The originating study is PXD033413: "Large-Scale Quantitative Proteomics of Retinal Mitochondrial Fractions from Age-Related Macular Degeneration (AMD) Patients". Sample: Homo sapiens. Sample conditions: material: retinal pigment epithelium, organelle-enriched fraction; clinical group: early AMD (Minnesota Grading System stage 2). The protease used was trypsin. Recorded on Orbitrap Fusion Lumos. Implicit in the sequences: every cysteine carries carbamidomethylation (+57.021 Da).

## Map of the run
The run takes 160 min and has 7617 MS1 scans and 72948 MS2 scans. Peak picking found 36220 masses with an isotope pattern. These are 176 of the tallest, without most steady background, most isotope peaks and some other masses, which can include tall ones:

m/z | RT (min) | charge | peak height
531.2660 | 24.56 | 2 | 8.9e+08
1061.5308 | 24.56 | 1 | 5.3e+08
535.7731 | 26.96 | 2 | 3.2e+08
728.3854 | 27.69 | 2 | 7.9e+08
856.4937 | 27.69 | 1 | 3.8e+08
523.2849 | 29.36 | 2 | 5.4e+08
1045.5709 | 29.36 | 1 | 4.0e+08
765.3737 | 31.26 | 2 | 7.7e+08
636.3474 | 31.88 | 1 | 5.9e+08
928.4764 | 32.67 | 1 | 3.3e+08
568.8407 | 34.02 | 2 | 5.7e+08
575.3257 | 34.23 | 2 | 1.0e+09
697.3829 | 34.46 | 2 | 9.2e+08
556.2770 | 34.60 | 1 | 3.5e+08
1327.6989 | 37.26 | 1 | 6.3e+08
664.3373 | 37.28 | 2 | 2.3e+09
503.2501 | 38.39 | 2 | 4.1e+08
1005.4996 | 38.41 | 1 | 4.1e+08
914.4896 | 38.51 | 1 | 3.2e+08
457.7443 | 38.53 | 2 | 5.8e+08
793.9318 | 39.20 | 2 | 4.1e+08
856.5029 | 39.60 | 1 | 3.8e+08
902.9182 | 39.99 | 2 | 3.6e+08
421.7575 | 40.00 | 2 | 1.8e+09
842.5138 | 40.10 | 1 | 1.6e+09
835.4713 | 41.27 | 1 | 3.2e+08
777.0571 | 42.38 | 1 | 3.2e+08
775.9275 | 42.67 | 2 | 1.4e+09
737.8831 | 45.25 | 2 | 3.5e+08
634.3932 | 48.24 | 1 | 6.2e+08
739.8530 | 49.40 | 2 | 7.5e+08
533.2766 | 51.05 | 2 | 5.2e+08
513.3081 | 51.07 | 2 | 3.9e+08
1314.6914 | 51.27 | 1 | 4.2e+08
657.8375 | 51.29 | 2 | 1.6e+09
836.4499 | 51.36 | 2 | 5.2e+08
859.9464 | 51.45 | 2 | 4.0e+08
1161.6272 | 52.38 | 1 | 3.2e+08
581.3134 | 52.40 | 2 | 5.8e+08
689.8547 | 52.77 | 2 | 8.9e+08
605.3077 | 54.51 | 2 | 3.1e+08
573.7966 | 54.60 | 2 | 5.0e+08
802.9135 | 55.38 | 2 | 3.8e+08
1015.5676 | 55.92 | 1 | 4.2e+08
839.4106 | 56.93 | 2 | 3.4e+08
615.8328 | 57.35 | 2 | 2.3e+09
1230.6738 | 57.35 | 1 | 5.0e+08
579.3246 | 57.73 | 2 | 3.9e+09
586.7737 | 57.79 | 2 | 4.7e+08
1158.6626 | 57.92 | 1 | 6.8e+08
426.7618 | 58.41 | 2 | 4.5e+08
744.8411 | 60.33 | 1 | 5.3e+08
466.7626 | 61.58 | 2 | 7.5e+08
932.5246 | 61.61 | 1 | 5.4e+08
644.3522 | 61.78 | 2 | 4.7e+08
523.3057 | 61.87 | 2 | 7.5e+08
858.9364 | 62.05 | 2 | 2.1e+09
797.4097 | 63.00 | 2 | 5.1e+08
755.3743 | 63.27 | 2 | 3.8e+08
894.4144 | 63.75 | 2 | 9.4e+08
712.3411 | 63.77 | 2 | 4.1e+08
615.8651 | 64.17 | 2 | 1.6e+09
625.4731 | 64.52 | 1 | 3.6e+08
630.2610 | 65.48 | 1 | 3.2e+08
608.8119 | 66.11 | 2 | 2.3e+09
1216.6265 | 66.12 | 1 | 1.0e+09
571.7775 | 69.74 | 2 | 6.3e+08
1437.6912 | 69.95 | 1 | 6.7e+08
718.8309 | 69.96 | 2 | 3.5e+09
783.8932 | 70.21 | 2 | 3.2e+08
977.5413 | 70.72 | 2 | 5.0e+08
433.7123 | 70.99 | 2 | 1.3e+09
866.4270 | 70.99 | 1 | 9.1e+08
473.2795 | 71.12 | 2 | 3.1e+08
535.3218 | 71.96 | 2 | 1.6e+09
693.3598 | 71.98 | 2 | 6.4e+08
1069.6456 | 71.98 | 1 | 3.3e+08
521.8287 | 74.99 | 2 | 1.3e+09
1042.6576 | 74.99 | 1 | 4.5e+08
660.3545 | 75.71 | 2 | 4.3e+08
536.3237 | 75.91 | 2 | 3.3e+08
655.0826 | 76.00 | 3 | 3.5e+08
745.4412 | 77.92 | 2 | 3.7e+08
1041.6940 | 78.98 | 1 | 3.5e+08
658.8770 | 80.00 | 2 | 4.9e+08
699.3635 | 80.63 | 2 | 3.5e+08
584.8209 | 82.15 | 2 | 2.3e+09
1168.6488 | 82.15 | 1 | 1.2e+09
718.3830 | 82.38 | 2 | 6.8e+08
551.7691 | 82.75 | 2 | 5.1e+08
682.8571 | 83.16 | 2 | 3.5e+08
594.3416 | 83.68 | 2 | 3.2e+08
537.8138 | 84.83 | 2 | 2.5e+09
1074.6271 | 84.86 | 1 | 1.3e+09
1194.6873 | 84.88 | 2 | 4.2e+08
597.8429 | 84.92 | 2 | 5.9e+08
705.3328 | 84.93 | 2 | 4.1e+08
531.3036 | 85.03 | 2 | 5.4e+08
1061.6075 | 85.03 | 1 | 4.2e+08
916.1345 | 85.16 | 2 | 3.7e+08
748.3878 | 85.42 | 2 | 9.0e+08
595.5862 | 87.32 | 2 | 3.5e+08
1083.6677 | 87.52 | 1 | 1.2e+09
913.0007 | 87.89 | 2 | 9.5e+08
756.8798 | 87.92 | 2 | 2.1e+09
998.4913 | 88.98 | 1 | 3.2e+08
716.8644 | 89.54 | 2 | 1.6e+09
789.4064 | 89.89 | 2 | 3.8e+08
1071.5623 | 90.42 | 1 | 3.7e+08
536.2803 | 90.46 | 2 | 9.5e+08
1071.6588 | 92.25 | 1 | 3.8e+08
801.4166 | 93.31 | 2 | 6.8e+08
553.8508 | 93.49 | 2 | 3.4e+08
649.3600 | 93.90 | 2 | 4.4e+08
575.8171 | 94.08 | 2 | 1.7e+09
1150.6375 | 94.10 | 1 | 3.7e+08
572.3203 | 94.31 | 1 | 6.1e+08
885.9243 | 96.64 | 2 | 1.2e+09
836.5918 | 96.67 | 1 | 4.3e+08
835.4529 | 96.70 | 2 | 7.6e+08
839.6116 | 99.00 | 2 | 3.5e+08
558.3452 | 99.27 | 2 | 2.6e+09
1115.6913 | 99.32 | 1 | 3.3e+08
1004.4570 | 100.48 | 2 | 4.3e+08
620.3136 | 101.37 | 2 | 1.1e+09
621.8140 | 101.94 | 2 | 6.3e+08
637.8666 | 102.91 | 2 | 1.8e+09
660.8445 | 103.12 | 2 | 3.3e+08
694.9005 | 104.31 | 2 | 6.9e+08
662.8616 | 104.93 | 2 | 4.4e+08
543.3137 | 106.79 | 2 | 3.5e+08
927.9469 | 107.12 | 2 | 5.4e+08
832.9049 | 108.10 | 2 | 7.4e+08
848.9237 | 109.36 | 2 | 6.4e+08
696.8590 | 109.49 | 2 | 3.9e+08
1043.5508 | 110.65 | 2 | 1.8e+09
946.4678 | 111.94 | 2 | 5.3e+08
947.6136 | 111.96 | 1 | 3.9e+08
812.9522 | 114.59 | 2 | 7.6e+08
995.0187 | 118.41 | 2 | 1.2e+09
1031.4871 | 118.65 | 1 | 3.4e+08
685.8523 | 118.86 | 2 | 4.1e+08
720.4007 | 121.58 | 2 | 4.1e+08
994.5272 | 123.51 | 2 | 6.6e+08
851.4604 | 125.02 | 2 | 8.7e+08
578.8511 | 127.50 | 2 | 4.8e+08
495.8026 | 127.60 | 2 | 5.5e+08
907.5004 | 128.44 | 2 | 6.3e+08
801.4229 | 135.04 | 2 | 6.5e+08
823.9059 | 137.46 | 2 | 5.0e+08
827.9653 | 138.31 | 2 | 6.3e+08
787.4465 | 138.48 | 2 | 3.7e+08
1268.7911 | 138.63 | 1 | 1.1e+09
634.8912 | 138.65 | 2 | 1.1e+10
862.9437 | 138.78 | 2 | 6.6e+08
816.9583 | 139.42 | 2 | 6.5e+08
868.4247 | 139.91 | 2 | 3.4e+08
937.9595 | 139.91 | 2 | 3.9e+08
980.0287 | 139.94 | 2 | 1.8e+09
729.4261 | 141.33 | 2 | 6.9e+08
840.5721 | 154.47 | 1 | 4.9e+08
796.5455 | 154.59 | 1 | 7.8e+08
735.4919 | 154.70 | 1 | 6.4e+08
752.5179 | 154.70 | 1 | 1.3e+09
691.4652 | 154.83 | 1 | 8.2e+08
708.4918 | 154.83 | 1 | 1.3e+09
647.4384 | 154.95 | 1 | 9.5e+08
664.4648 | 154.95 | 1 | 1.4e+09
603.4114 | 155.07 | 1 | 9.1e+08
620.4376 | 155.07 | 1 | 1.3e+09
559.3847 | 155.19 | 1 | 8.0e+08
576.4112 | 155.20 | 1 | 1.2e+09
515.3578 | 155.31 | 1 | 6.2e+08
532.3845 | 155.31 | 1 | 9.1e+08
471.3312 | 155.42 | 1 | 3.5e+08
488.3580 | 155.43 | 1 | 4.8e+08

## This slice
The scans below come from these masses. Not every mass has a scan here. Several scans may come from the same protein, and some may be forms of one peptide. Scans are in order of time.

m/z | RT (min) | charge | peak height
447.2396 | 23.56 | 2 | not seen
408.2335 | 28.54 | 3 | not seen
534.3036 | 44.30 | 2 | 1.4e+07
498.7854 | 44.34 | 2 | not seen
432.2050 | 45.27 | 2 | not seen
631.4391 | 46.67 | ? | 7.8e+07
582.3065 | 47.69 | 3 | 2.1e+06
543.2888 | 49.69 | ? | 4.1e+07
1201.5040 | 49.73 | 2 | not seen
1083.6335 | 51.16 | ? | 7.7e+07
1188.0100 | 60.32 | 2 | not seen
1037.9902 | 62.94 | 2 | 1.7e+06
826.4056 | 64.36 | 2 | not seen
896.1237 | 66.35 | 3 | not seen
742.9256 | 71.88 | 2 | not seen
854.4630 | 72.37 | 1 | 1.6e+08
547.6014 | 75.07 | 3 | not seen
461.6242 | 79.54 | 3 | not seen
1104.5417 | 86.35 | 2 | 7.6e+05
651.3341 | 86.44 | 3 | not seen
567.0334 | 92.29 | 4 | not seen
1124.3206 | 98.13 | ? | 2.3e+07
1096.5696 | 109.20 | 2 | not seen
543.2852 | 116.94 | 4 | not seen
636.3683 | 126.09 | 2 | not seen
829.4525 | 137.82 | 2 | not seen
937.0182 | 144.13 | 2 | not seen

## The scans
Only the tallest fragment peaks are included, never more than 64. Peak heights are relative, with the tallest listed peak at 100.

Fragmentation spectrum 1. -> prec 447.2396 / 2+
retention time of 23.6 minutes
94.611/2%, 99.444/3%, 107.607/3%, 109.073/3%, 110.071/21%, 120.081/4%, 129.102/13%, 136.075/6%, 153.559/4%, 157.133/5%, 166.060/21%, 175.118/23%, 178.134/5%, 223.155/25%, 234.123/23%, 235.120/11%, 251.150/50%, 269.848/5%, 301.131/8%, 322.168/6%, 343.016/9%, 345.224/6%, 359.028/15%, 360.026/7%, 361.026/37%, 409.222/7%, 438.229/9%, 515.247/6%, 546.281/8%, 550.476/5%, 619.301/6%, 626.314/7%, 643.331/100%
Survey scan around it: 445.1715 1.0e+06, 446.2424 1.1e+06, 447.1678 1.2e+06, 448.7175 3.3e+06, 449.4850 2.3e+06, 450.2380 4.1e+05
Interpreted peaks:
imm H	110.071
imm F	120.081
y1	175.118
a2	223.155
internal HP	235.120
b2	251.150
y5^2+	322.168
y3	409.222
prec-H2O^2+	438.229
y4	546.281
y5-NH3	626.314
y5	643.331
Peptide call: LHPHFSR
Probability correct: 95%
Close rivals: none
Protein: Hexokinase-1 (HK1, P19367) (or a close relative)

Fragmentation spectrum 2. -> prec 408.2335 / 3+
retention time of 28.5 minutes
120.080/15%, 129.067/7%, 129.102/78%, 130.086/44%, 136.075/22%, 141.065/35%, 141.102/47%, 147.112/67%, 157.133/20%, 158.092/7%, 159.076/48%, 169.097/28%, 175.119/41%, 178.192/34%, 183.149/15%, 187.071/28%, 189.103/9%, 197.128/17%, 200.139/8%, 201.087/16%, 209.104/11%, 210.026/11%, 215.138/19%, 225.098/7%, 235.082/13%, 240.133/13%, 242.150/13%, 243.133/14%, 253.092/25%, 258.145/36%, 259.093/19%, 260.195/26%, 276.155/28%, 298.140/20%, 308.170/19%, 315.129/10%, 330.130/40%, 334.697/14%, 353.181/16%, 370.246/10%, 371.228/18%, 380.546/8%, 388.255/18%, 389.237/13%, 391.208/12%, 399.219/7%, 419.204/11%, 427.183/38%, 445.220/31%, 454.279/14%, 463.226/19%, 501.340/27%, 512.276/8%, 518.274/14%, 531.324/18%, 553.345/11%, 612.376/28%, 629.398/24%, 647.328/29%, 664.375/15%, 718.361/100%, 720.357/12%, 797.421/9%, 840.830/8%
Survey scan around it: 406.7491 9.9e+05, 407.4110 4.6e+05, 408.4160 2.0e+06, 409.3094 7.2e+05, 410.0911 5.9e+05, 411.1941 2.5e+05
Interpreted peaks: none
Peptide call: unknown

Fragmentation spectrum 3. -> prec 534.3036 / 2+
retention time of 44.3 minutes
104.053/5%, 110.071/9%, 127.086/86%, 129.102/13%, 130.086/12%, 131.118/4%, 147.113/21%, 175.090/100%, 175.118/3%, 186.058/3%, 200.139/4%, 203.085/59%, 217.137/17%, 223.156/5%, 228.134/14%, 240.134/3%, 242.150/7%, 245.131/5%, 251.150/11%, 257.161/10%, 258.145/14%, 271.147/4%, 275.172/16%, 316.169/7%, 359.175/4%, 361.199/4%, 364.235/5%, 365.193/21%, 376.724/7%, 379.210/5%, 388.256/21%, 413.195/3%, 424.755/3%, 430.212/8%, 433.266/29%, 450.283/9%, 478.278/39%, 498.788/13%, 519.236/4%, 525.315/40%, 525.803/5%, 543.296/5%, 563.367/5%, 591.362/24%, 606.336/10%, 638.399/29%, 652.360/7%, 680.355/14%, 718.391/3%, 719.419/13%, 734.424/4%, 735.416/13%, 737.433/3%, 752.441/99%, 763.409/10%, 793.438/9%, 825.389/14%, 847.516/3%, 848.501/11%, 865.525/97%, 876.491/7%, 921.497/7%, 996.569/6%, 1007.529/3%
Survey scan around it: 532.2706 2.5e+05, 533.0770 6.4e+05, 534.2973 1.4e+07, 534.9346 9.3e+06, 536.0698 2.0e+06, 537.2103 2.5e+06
Interpreted peaks:
imm M	104.053
imm H	110.071
y1-H2O	129.102
y1-NH3	130.086
y1	147.113
a2	175.090
internal IN-CO	200.139
b2	203.085
internal MI-CO	217.137
internal LH-CO	223.156
internal IN	228.134
internal IQ	242.150
internal MI	245.131
internal LH	251.150
y2-H2O	257.161
y2-NH3	258.145
y2	275.172
b3	316.169
internal MIN	359.175
internal LHI	364.235
internal NLH	365.193
y6^2+	376.724
internal HIQ	379.210
y3	388.256
y7-NH3^2+	424.755
b4	430.212
y7^2+	433.266
internal INLH	478.278
y8^2+	498.788
y4	525.315
b5	543.296
y5	638.399
a6	652.360
b6	680.355
y6-NH3	735.416
y6	752.441
b7	793.438
y7-NH3	848.501
y7	865.525
b8	921.497
y8	996.569
Peptide call: AMINLHIQK
Probability correct: 99%
Close rivals: none
Protein: CDGSH iron-sulfur domain-containing protein 1 (CISD1, Q9NZ45)

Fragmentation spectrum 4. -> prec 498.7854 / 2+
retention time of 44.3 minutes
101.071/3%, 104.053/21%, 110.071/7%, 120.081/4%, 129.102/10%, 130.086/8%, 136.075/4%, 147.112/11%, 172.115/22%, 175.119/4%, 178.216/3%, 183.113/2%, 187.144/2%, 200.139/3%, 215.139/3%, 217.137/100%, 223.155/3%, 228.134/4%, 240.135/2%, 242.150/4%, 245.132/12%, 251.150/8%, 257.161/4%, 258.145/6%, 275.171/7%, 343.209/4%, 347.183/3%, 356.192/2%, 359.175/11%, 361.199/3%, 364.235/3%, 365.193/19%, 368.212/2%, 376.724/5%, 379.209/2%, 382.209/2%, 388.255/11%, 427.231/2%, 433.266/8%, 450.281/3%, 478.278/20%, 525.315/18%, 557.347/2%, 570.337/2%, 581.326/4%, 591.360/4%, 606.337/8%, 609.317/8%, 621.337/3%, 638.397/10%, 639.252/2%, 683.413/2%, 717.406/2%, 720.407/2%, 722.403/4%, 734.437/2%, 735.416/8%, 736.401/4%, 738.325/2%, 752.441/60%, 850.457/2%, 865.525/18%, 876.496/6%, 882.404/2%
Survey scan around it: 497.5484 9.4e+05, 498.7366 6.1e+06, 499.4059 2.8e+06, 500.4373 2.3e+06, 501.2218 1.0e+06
Relative to scan 3, this peptide measures about 71.04 Da lighter. Shared peaks include that scan's y2, y3, y4, y5, y6, y6^2+, y7 and y7^2+. Shifted by that mass: that scan's b3 to 245.132 (b2 here), b4 to 359.175 (b3 here), b6 to 609.317 (b5 here), b7 to 722.403 (b6 here), b8 to 850.457 (b7 here).
Interpreted peaks:
imm Q	101.071
imm M	104.053
imm H	110.071
y1-H2O	129.102
y1-NH3	130.086
y1	147.112
internal IN-CO	200.139
a2	217.137
internal LH-CO	223.155
internal IN	228.134
internal IQ	242.150
b2	245.132
internal LH	251.150
y2-H2O	257.161
y2-NH3	258.145
y2	275.171
b3	359.175
internal LHI	364.235
internal NLH	365.193
y6-NH3^2+	368.212
y6^2+	376.724
internal HIQ	379.209
y3	388.255
y7^2+	433.266
internal INLH	478.278
y4	525.315
a5	581.326
b5	609.317
y5	638.397
b6	722.403
y6-NH3	735.416
y6	752.441
b7	850.457
y7	865.525
Peptide call: MINLHIQK
Probability correct: 99%
Close rivals: none
Protein: CDGSH iron-sulfur domain-containing protein 1 (CISD1, Q9NZ45)

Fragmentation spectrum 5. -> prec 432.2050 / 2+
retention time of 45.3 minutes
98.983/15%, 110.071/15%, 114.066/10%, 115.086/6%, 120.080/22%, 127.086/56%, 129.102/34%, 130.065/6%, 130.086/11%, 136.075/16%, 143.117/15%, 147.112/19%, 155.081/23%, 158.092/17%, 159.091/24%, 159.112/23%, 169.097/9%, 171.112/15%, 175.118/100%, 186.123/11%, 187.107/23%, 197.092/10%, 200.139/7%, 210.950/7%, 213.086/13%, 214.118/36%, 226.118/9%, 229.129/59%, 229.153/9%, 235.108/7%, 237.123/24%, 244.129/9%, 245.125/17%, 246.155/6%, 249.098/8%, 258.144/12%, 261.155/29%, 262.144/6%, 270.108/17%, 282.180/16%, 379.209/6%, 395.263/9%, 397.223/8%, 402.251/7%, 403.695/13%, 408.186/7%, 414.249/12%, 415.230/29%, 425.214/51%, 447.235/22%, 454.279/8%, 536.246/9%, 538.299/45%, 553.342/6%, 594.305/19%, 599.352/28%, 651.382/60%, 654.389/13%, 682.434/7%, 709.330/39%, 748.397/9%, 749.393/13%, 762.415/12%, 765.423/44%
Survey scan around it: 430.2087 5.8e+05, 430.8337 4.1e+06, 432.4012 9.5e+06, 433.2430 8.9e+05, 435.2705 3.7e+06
Interpreted peaks:
imm F	120.080
a2	127.086
y1-H2O	129.102
y1-NH3	130.086
y1	147.112
b2	155.081
imm W	159.091
y2-NH3	244.129
y2	261.155
b3	270.108
y6^2+	403.695
y3	447.235
y4	594.305
y5	709.330
Peptide call: GPDFWNK
Probability correct: 99%
Close rivals: none
Protein: Ufm1-specific protease 2 (UFSP2, Q9NUQ7)
Probably co-isolated: VNLLYSR/2 at m/z 432.75, with y1 175.118, b2 214.118, y3 425.214, y4 538.299, y5 651.382, y6 765.423

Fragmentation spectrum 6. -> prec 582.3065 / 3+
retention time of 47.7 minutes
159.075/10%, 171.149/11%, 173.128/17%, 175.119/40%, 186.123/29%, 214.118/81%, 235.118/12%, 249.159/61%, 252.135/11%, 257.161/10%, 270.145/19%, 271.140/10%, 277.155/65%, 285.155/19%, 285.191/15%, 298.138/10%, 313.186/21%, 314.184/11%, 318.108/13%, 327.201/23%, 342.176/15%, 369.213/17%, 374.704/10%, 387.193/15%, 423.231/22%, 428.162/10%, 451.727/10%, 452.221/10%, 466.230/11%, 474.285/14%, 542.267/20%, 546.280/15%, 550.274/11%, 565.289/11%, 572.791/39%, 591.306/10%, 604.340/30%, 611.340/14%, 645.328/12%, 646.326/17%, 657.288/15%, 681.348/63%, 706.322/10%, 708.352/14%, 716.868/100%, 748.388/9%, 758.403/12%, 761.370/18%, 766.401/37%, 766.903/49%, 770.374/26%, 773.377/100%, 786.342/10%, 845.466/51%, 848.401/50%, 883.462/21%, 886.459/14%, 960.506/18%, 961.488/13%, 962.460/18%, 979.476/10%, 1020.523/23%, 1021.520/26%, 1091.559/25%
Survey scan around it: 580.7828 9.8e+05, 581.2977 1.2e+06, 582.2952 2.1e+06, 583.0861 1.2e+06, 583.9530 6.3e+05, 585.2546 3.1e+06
Interpreted peaks:
a3	186.123
b3	214.118
internal GNV	271.140
internal NVA	285.155
a4	285.191
b4	313.186
internal GVVA	327.201
internal VAGN	342.176
b6-H2O	423.231
y5	542.267
y10^2+	546.280
y6	657.288
y13^2+	681.348
y14-NH3^2+	708.352
y14^2+	716.868
y15^2+	766.401
y15^2+ 13C	766.903
y7	770.374
y8	883.462
y9	1020.523
y9 13C	1021.520
y10	1091.559
Peptide call: GGVVAGNVAHILDSNHGK
Probability correct: 99%
Close rivals: none
Protein: Superkiller complex protein 3 (SKIC3, Q6PGP7)

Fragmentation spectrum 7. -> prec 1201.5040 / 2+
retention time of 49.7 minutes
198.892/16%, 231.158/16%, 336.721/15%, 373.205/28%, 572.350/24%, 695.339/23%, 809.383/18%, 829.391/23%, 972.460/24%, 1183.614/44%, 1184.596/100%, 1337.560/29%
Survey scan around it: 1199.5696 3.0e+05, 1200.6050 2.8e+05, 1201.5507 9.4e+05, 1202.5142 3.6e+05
Interpreted peaks:
y7	695.339
y9	809.383
y10	972.460
y13	1337.560
Peptide call: YSIDDQSQQSYDYGGSGGPYSK
Probability correct: 60%
Close rivals: none of these [40%]
Protein: Protein YIPF5 (YIPF5, Q969M3), if the peptide is right

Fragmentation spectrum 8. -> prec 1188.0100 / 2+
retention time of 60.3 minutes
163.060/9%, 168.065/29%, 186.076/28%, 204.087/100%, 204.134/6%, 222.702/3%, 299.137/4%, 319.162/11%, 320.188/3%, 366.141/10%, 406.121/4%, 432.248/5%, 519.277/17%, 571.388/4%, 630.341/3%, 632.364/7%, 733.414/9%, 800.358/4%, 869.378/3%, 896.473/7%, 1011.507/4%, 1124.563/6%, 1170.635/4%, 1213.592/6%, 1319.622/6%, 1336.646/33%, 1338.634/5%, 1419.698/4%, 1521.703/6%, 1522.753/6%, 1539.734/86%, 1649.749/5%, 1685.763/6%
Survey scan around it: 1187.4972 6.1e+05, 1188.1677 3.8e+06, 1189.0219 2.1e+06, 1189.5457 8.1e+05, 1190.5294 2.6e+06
Interpreted peaks:
y2	204.134
y3	319.162
Peptide call: [Acetyl]-M[Oxidation]GEKNGDAKTFWM[Oxidation]ELEDDGK
Probability correct: 45%
Close rivals: none of these [55%]
Protein: Histone-lysine N-methyltransferase SETDB2 (SETDB2, Q96T68), if the peptide is right

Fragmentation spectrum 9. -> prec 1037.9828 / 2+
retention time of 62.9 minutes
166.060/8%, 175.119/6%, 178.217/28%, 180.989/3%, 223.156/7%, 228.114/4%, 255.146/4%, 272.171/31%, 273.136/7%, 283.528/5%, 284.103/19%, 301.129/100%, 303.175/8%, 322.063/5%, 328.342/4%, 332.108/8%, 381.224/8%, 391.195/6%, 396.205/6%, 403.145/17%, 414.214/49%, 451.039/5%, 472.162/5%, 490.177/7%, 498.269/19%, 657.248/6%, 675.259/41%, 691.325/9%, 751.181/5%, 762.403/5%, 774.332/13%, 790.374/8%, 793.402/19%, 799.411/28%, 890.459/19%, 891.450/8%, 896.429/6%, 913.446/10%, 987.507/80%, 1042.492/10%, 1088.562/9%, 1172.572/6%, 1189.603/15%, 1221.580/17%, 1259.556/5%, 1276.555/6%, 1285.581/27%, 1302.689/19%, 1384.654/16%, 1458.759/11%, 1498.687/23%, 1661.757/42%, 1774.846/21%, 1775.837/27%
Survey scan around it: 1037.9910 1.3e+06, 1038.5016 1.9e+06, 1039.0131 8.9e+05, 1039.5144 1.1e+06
Interpreted peaks:
y1	175.119
y2-NH3	255.146
y2	272.171
a2	273.136
b2	301.129
internal IYN	391.195
b3-H2O	396.205
b3	414.214
y4	498.269
b5	691.325
b6	790.374
y7	799.411
y8-NH3	896.429
y8	913.446
y9	1042.492
b10	1276.555
y11	1285.581
y12	1384.654
y13	1498.687
y14	1661.757
y15	1774.846
y15 13C	1775.837
Peptide call: YHIYNVNEENPGFPEPR
Probability correct: 99%
Close rivals: none
Protein: Rhodopsin kinase GRK1 (GRK1, Q15835)

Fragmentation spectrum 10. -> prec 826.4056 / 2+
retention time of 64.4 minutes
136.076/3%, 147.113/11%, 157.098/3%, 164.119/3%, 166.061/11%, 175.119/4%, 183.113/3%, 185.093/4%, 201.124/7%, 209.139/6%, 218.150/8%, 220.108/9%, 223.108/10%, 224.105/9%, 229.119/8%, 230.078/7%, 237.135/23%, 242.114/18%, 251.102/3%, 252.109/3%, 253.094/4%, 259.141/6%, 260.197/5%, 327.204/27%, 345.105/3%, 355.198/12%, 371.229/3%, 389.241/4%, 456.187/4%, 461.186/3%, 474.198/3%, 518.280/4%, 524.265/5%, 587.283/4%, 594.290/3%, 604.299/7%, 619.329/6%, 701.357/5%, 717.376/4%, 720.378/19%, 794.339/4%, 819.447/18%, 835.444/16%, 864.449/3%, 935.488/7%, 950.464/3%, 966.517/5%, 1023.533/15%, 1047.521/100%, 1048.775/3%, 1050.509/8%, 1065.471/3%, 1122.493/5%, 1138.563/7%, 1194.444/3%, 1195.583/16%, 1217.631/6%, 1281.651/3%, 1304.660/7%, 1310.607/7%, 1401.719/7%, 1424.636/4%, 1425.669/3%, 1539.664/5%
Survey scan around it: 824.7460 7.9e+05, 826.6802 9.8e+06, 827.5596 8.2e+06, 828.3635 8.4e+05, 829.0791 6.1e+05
Interpreted peaks:
imm Y	136.076
y1	175.119
a2	223.108
internal PSG-H2O	224.105
internal PSG	242.114
b2	251.102
internal PSGI	355.198
b5-H2O	474.198
y9^2+	524.265
b6-H2O	587.283
y13^2+	701.357
y7	835.444
y8	950.464
y9	1047.521
y11	1217.631
y12	1304.660
y13	1401.719
Peptide call: SYPSGIPDGQLQAYR
Probability correct: 99%
Close rivals: none
Protein: Ufm1-specific protease 2 (UFSP2, Q9NUQ7)

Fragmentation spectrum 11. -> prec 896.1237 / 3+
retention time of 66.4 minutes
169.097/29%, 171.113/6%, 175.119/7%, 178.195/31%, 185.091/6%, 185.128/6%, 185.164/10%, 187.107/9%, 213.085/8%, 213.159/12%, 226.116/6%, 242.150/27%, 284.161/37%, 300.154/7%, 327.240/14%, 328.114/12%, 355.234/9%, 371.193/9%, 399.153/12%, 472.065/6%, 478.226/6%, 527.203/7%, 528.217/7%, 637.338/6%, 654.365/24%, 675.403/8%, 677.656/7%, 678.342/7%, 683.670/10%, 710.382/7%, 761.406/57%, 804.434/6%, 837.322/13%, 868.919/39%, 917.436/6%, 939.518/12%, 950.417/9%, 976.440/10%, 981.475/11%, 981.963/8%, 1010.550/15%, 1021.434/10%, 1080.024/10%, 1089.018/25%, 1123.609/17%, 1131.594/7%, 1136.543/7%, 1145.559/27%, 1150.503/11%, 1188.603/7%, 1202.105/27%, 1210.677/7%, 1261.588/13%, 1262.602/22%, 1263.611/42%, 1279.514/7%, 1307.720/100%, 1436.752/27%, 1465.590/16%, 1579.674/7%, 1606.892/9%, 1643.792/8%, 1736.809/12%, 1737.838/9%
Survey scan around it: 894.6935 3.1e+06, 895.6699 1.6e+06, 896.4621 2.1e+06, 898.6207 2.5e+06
Interpreted peaks:
y2-H2O	169.097
b2	171.113
y2	187.107
b3	242.150
y3	284.161
internal DDP	328.114
internal QLL	355.234
b7	761.406
b17^2+	868.919
b18^2+	917.436
b19^2+	981.475
b21-H2O^2+	1080.024
b21^2+	1089.018
b11	1123.609
b22-H2O^2+	1136.543
b22^2+	1145.559
b23^2+	1202.105
b17	1736.809
Peptide call: GLARPEHPPPAPTGQDDPQSQLLPAP
Probability correct: 90%
Close rivals: none
Protein: Endosomal/lysosomal proton channel TMEM175 (TMEM175, Q9BSA9)

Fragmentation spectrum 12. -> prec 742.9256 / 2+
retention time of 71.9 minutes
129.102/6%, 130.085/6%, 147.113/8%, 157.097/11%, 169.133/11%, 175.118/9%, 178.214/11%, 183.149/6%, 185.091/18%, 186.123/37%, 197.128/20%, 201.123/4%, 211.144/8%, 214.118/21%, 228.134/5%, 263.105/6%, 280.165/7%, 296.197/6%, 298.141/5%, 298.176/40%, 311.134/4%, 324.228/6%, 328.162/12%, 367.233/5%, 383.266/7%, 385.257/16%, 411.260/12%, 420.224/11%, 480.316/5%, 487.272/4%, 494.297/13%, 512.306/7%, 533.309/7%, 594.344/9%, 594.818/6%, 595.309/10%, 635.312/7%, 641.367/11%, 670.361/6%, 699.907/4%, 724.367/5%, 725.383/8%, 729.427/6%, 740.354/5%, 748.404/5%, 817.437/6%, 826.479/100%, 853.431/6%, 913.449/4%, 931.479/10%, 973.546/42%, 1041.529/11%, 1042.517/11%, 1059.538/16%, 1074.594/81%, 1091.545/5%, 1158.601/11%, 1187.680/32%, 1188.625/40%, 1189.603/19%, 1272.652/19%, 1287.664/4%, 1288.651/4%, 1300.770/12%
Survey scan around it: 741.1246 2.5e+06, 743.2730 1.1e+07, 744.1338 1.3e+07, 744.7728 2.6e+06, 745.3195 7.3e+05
Interpreted peaks:
a2	157.097
y1	175.118
internal PL-CO	183.149
b2	185.091
internal PL	211.144
b3-H2O	280.165
b3	298.176
internal PLL	324.228
a4	383.266
y3	385.257
b4	411.260
y8^2+	487.272
b5-H2O	494.297
b5	512.306
y10^2+	594.344
b6-H2O	641.367
y6	729.427
y7	826.479
y8	973.546
y9	1074.594
y10	1187.680
y11	1300.770
Peptide call: SPLLTFPSKEPLR
Probability correct: 99%
Close rivals: none
Protein: Phosphatidylinositol 4-kinase alpha (PI4KA, P42356)
Probably co-isolated: NVNVQNFHISWK/2 at m/z 743.38, with y1 147.113, b2 214.118, b3 328.162, y3 420.224, y4 533.309, y6 817.437, y7 931.479, y8 1059.538, y9 1158.601, y10 1272.652

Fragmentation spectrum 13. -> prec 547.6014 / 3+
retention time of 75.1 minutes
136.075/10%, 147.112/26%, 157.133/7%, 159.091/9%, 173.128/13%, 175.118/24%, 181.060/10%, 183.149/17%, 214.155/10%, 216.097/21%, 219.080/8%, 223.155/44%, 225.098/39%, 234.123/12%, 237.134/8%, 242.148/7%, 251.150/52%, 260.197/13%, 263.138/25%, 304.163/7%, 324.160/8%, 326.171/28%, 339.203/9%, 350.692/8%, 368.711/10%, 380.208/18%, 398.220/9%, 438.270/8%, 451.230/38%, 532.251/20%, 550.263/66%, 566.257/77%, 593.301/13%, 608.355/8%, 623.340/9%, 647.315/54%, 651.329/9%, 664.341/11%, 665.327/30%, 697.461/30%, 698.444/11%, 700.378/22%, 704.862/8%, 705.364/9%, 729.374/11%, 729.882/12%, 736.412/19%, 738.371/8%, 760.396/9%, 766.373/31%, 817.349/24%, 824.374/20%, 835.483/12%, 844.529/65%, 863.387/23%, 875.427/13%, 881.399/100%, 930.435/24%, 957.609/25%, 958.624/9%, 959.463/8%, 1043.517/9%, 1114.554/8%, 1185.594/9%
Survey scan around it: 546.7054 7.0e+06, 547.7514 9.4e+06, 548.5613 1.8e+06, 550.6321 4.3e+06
Interpreted peaks:
y1	175.118
b2	225.098
y2	304.163
b6^2+	324.160
internal PLD	326.171
y3	451.230
b5-H2O	532.251
b5	550.263
y4	566.257
b6	647.315
y11-H2O^2+	651.329
y5	665.327
b7	760.396
y6	766.373
y7-H2O	863.387
b8	875.427
y7	881.399
Peptide call: SHPLDPIDTVDFER
Probability correct: 99%
Close rivals: none
Protein: Glutamine--tRNA ligase (QARS1, P47897)
Probably co-isolated: HLFPIQVIK/2 at m/z 547.84, with y1 147.112, b2 251.150, y2 260.197, b3 398.220, b5 608.355, y6 697.461, b6 736.412, b7 835.483, y7 844.529, y8 957.609

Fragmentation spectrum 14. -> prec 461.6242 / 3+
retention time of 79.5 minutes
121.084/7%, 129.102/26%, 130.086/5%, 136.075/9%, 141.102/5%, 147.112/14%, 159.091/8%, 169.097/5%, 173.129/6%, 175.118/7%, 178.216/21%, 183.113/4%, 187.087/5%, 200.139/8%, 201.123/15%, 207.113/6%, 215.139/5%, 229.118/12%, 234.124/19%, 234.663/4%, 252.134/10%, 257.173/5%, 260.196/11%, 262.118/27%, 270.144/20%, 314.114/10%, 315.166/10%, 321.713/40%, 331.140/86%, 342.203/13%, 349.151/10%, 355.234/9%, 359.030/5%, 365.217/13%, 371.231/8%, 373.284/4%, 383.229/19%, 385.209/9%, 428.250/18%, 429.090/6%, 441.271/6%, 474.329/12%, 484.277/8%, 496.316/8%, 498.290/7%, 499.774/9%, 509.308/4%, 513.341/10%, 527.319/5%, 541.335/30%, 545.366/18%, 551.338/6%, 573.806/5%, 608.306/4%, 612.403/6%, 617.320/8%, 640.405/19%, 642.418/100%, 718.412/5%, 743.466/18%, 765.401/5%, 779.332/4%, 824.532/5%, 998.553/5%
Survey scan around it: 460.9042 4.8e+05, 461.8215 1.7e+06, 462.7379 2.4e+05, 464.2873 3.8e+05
Interpreted peaks:
y1-H2O	129.102
y1-NH3	130.086
y1	147.112
b2-NH3	183.113
b2	200.139
internal TPA-H2O	252.134
y2	260.196
internal TPA	270.144
b3	315.166
y6^2+	321.713
internal DLI	342.203
b7^2+	371.231
y3	373.284
internal PATI	383.229
b4	428.250
internal DLIV	441.271
y4	474.329
internal PATIL	496.316
a5	513.341
b5	541.335
y5	545.366
a6	612.403
b6	640.405
y6	642.418
y7	743.466
Peptide call: AKDLIVTPATILK
Probability correct: 99%
Close rivals: none
Protein: Branched-chain-amino-acid aminotransferase, cytosolic (BCAT1, P54687)

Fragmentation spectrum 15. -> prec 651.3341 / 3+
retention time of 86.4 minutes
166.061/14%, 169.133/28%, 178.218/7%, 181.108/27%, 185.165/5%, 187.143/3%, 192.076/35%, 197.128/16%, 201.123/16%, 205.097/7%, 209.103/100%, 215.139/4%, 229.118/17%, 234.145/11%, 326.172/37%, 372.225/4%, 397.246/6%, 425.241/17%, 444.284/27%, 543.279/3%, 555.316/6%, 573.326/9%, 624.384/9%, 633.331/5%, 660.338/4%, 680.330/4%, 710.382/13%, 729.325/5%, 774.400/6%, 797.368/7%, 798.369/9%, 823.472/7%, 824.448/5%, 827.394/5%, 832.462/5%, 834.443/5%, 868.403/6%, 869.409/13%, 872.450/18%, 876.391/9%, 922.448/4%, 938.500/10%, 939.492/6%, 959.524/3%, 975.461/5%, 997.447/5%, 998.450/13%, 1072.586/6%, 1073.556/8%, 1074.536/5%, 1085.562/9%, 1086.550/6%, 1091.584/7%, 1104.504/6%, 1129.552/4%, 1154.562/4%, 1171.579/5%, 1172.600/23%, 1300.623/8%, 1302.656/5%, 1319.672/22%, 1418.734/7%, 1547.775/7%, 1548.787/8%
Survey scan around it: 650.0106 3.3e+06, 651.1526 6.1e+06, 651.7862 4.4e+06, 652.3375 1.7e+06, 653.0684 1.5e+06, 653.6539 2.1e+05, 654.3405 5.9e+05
Interpreted peaks:
internal PV-CO	169.133
a2	181.108
internal PV	197.128
internal LS	201.123
b2	209.103
internal VE	229.118
y2	234.145
internal PVE	326.172
internal PVEV	425.241
y4	444.284
y9^2+	543.279
y5-H2O	555.316
y5	573.326
b6	633.331
y11^2+	660.338
y6	710.382
y13^2+	774.400
y7	823.472
y15^2+	872.450
y8	938.500
y9	1085.562
b10	1129.552
y10-H2O	1154.562
y10	1172.600
y11-NH3	1302.656
y11	1319.672
y12	1418.734
y13	1547.775
y13 13C	1548.787
Peptide call: AHPVEVFSFDLHEPLSK
Probability correct: 99%
Close rivals: none
Protein: Endosomal/lysosomal proton channel TMEM175 (TMEM175, Q9BSA9)

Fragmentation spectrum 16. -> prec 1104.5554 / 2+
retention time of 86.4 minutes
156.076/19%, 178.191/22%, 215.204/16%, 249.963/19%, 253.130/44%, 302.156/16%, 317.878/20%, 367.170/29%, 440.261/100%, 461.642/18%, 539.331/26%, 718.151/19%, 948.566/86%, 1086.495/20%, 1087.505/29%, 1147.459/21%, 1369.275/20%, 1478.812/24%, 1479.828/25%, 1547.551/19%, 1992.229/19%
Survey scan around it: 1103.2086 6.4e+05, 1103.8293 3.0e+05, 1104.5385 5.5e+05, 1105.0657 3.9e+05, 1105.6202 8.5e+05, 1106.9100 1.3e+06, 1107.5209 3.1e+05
Interpreted peaks:
b3	302.156
y4	440.261
y5	539.331
y9	948.566
b11	1147.459
y14	1478.812
y14 13C	1479.828
Peptide call: MVAADNQDTSNLPQLAVPAPR
Probability correct: 90%
Close rivals: none
Protein: Ankyrin repeat and KH domain-containing protein 1 (ANKHD1, Q8IWZ3)

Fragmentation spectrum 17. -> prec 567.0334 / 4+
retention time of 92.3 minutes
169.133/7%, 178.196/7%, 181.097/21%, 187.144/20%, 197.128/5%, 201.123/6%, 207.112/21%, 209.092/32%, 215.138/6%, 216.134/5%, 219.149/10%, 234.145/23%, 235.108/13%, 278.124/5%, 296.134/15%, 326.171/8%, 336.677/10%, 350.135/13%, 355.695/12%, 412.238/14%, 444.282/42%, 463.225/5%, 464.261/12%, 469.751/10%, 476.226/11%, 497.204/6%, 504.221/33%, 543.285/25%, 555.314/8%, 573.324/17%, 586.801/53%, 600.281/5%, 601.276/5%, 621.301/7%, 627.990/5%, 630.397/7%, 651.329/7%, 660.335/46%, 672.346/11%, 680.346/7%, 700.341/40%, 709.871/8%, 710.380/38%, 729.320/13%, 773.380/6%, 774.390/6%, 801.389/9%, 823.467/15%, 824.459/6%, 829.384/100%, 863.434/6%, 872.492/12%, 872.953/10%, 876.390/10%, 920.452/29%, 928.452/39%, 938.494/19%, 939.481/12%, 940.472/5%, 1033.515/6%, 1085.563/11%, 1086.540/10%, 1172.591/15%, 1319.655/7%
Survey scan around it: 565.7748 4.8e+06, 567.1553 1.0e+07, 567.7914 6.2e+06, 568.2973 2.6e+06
Relative to scan 15, the neutral mass is about 313.12 Da heavier. Recurring here: scan 15's y7, y8, y9, y9^2+, y10, y11, y11^2+ and y13^2+.
Interpreted peaks:
internal PV-CO	169.133
internal PV	197.128
internal LS	201.123
internal FS-CO	207.112
b2-H2O	209.092
y2-H2O	216.134
y2	234.145
internal FS	235.108
internal SAH-H2O	278.124
internal SAH	296.134
internal PVE	326.171
internal SFD	350.135
y6^2+	355.695
y7^2+	412.238
y4	444.282
y8^2+	469.751
internal FSFD	497.204
b5-H2O	504.221
y9^2+	543.285
y5-H2O	555.314
y5	573.324
y10^2+	586.801
b6-H2O	601.276
y17^3+	651.329
y11^2+	660.335
y18^3+	680.346
b7-H2O	700.341
y12^2+	709.871
y6	710.380
y13^2+	774.390
y7	823.467
b8-H2O	829.384
b9-H2O	928.452
y8	938.494
y9	1085.563
y10	1172.591
y11	1319.655
Peptide call: EPSAHPVEVFSFDLHEPLSK
Probability correct: 99%
Close rivals: none
Protein: Endosomal/lysosomal proton channel TMEM175 (TMEM175, Q9BSA9)

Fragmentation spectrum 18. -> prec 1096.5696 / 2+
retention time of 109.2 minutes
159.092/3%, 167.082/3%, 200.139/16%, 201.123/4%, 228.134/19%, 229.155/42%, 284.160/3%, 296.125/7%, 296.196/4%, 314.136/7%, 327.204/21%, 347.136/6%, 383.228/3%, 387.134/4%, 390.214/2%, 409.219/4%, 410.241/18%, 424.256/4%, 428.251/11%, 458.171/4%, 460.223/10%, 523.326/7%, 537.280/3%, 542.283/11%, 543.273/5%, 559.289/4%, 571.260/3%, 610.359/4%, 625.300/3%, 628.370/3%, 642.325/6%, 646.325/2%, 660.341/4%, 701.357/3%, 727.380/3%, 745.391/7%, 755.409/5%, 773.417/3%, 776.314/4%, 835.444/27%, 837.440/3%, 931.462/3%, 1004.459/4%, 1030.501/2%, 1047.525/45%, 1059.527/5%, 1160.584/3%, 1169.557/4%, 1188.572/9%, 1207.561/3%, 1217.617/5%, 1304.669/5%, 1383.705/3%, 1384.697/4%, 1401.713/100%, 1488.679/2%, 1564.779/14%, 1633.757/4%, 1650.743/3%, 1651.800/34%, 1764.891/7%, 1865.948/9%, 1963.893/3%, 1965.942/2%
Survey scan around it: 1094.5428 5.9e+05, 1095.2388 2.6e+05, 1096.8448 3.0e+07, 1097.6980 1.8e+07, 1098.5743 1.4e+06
Relative to scan 10, the neutral mass is about 540.33 Da heavier. Recurring here: scan 10's y7, y9, y11, y12, y13 and y13^2+.
Interpreted peaks:
a2	200.139
internal VT	201.123
b2	228.134
b3	327.204
y3	409.219
b4-H2O	410.241
b4	428.251
b5-H2O	523.326
y4	537.280
b6-H2O	610.359
b6	628.370
y13^2+	701.357
b7-H2O	773.417
y7	835.444
y9-NH3	1030.501
y9	1047.525
y11	1217.617
y12	1304.669
y13-H2O	1383.705
y13-NH3	1384.697
y13	1401.713
y14	1564.779
y15	1651.800
y16	1764.891
y17	1865.948
Peptide call: NLVTISYPSGIPDGQLQAYR
Probability correct: 99%
Close rivals: none
Protein: Ufm1-specific protease 2 (UFSP2, Q9NUQ7)

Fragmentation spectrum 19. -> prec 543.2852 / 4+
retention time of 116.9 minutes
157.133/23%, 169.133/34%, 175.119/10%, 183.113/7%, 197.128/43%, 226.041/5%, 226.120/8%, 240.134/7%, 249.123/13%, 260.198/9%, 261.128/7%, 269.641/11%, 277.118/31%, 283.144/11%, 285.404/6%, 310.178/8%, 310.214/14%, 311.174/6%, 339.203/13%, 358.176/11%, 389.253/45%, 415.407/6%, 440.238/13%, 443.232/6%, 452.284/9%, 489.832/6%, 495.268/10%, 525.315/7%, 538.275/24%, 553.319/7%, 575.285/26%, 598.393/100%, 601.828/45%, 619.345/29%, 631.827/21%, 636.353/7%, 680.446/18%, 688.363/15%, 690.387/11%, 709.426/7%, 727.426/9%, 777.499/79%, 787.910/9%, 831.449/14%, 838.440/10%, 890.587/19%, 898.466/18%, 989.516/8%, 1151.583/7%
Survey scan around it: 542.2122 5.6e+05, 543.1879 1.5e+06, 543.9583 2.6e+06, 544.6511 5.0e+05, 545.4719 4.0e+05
Interpreted peaks:
a2	157.133
y1	175.119
y3	440.238
b4	495.268
y4	553.319
y9^2+	575.285
y10^2+	631.827
y11^2+	688.363
y5	690.387
y13^2+	787.910
y14^2+	838.440
y8	989.516
Peptide call: ALFYTAQIICGLEHLHQR
Probability correct: 99%
Close rivals: none
Protein: Rhodopsin kinase GRK1 (GRK1, Q15835)

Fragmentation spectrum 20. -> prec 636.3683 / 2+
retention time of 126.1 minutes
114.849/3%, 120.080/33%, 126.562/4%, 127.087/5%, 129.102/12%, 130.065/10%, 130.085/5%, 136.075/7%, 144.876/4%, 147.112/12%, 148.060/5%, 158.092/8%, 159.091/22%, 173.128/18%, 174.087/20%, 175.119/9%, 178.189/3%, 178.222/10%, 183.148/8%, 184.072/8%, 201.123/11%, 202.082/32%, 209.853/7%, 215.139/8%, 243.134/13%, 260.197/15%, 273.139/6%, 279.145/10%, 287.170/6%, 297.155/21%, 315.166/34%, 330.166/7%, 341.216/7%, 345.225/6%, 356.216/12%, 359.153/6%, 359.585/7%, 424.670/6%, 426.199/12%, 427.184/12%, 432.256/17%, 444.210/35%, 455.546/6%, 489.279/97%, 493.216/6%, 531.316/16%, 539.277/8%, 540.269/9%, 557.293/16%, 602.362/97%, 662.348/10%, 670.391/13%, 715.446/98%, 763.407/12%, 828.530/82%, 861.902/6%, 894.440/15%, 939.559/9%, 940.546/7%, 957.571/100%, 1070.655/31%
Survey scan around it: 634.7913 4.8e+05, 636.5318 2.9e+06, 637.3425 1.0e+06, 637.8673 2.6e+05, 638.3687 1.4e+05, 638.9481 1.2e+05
Interpreted peaks:
y1-NH3	158.092
internal SL-CO	173.128
a2	174.087
y1	175.119
b2-H2O	184.072
internal SL	201.123
b2	202.082
internal LE-CO	215.139
internal LE	243.134
a3	287.170
b3-H2O	297.155
b3	315.166
internal SLE	330.166
y3	345.225
internal LEI	356.216
b4-H2O	426.199
b4-NH3	427.184
y4	432.256
b4	444.210
y5	489.279
b5-H2O	539.277
b5-NH3	540.269
b5	557.293
y6	602.362
y7	715.446
y8	828.530
y9-H2O	939.559
y9-NH3	940.546
y9	957.571
y10	1070.655
Peptide call: NSLEILLGSIGR
Probability correct: 99%
Close rivals: none
Protein: COMM domain-containing protein 3 (COMMD3, Q9UBI1)

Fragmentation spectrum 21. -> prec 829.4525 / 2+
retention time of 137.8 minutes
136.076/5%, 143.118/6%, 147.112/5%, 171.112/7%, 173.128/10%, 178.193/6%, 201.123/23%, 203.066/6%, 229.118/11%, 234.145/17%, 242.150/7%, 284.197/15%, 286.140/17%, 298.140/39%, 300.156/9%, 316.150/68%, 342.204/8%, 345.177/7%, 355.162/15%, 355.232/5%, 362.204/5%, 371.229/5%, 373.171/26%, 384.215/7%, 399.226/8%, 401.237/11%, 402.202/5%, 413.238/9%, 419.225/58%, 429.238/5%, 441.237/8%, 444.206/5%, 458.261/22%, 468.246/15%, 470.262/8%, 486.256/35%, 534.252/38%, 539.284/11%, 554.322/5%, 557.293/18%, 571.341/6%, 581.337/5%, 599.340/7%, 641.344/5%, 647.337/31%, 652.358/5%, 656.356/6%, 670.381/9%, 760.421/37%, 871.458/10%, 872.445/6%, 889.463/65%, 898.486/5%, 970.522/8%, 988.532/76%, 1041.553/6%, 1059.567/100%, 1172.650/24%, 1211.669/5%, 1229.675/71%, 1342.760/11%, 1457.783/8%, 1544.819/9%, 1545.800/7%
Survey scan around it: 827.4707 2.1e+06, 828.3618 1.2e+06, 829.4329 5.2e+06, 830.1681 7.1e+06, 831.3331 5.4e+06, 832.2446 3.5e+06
Interpreted peaks:
internal LG-CO	143.118
y1	147.112
internal LG	171.112
a2	173.128
b2	201.123
internal SD	203.066
internal DL	229.118
y2	234.145
internal GLA	242.150
internal LGL	284.197
internal DLG	286.140
b3-H2O	298.140
internal AVE	300.156
b3	316.150
internal VEL	342.204
y3-NH3	345.177
internal LGLA	355.232
y3	362.204
internal SDLG	373.171
internal DLGL	399.226
a4	401.237
y4-NH3	402.202
internal LAVE	413.238
y4	419.225
b4	429.238
a5	458.261
b5-H2O	468.246
b5	486.256
y5	534.252
a6	571.341
b6	599.340
y6	647.337
b7	670.381
y7	760.421
y8-H2O	871.458
y8	889.463
b9	898.486
y9-H2O	970.522
y9	988.532
y10-H2O	1041.553
y10	1059.567
y11	1172.650
y12-H2O	1211.669
y12	1229.675
y13	1342.760
y14	1457.783
y15	1544.819
Peptide call: ISDLGLAVELLDGQSK
Probability correct: 99%
Close rivals: none
Protein: Rhodopsin kinase GRK1 (GRK1, Q15835)

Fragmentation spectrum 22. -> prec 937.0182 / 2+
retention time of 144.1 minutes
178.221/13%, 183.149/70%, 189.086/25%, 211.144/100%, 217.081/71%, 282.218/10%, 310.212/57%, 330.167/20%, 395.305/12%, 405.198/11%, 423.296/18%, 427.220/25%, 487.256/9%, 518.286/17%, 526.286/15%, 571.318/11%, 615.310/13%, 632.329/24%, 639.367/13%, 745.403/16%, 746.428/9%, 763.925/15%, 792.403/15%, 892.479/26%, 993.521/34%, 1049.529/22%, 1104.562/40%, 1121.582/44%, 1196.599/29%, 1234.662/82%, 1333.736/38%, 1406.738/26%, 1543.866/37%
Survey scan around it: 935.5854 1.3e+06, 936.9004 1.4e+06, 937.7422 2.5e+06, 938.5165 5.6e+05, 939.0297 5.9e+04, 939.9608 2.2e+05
Interpreted peaks:
internal LP-CO	183.149
a2	189.086
internal LP	211.144
b2	217.081
internal PLV	310.212
b3	330.167
y3	405.198
internal LPLV	423.296
b4	427.220
y4	518.286
y5-NH3	615.310
y5	632.329
b6	639.367
y6	745.403
y13-NH3^2+	763.925
y7	892.479
y8	993.521
y9-NH3	1104.562
y9	1121.582
y10	1234.662
y11	1333.736
y13	1543.866
Peptide call: SELPLVIQTFLNLEEK
Probability correct: 99%
Close rivals: none
Protein: Sodium-coupled neutral amino acid transporter 3 (SLC38A3, Q99624)

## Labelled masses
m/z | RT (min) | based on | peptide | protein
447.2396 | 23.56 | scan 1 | LHPHFSR | HK1 (or a close relative)
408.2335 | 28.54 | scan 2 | unknown | -
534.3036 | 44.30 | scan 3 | AMINLHIQK | CISD1
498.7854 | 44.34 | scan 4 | MINLHIQK | CISD1
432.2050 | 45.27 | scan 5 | GPDFWNK | UFSP2
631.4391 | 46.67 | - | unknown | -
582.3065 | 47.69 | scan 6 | GGVVAGNVAHILDSNHGK | SKIC3
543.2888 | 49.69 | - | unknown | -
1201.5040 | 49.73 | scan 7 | YSIDDQSQQSYDYGGSGGPYSK (uncertain) | YIPF5, if the peptide is right
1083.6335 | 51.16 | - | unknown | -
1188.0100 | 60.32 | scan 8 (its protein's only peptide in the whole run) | [Acetyl]-M[Oxidation]GEKNGDAKTFWM[Oxidation]ELEDDGK (only a guess) | SETDB2, if the peptide is right (rests on one peptide)
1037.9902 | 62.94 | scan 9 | YHIYNVNEENPGFPEPR | GRK1
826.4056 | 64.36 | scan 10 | SYPSGIPDGQLQAYR | UFSP2
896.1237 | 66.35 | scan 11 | GLARPEHPPPAPTGQDDPQSQLLPAP | TMEM175
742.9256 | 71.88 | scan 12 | SPLLTFPSKEPLR | PI4KA
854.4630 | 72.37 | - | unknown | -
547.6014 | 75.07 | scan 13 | SHPLDPIDTVDFER | QARS1
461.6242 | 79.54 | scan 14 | AKDLIVTPATILK | BCAT1
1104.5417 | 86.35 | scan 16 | MVAADNQDTSNLPQLAVPAPR | ANKHD1
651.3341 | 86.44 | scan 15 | AHPVEVFSFDLHEPLSK | TMEM175
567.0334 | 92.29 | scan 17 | EPSAHPVEVFSFDLHEPLSK | TMEM175
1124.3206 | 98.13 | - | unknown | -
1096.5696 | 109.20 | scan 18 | NLVTISYPSGIPDGQLQAYR | UFSP2
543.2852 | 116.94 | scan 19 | ALFYTAQIICGLEHLHQR | GRK1
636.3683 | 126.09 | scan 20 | NSLEILLGSIGR | COMMD3
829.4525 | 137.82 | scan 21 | ISDLGLAVELLDGQSK | GRK1
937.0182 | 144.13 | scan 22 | SELPLVIQTFLNLEEK | SLC38A3

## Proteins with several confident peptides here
- Scans 3 and 4: 2 peptides of CDGSH iron-sulfur domain-containing protein 1 (CISD1, Q9NZ45). These scans cover residues 43-51 of its 108 residues.
- Scans 5, 10 and 18: 3 peptides of Ufm1-specific protease 2 (UFSP2, Q9NUQ7). These scans cover residues 208-227 and 448-454 of its 469 residues.
- Scans 9, 19 and 21: 3 peptides of Rhodopsin kinase GRK1 (GRK1, Q15835). These scans cover residues 277-311 and 333-348 of its 563 residues.
- Scans 11, 15 and 17: 3 peptides of Endosomal/lysosomal proton channel TMEM175 (TMEM175, Q9BSA9). These scans cover residues 239-258 and 478-503 of its 504 residues.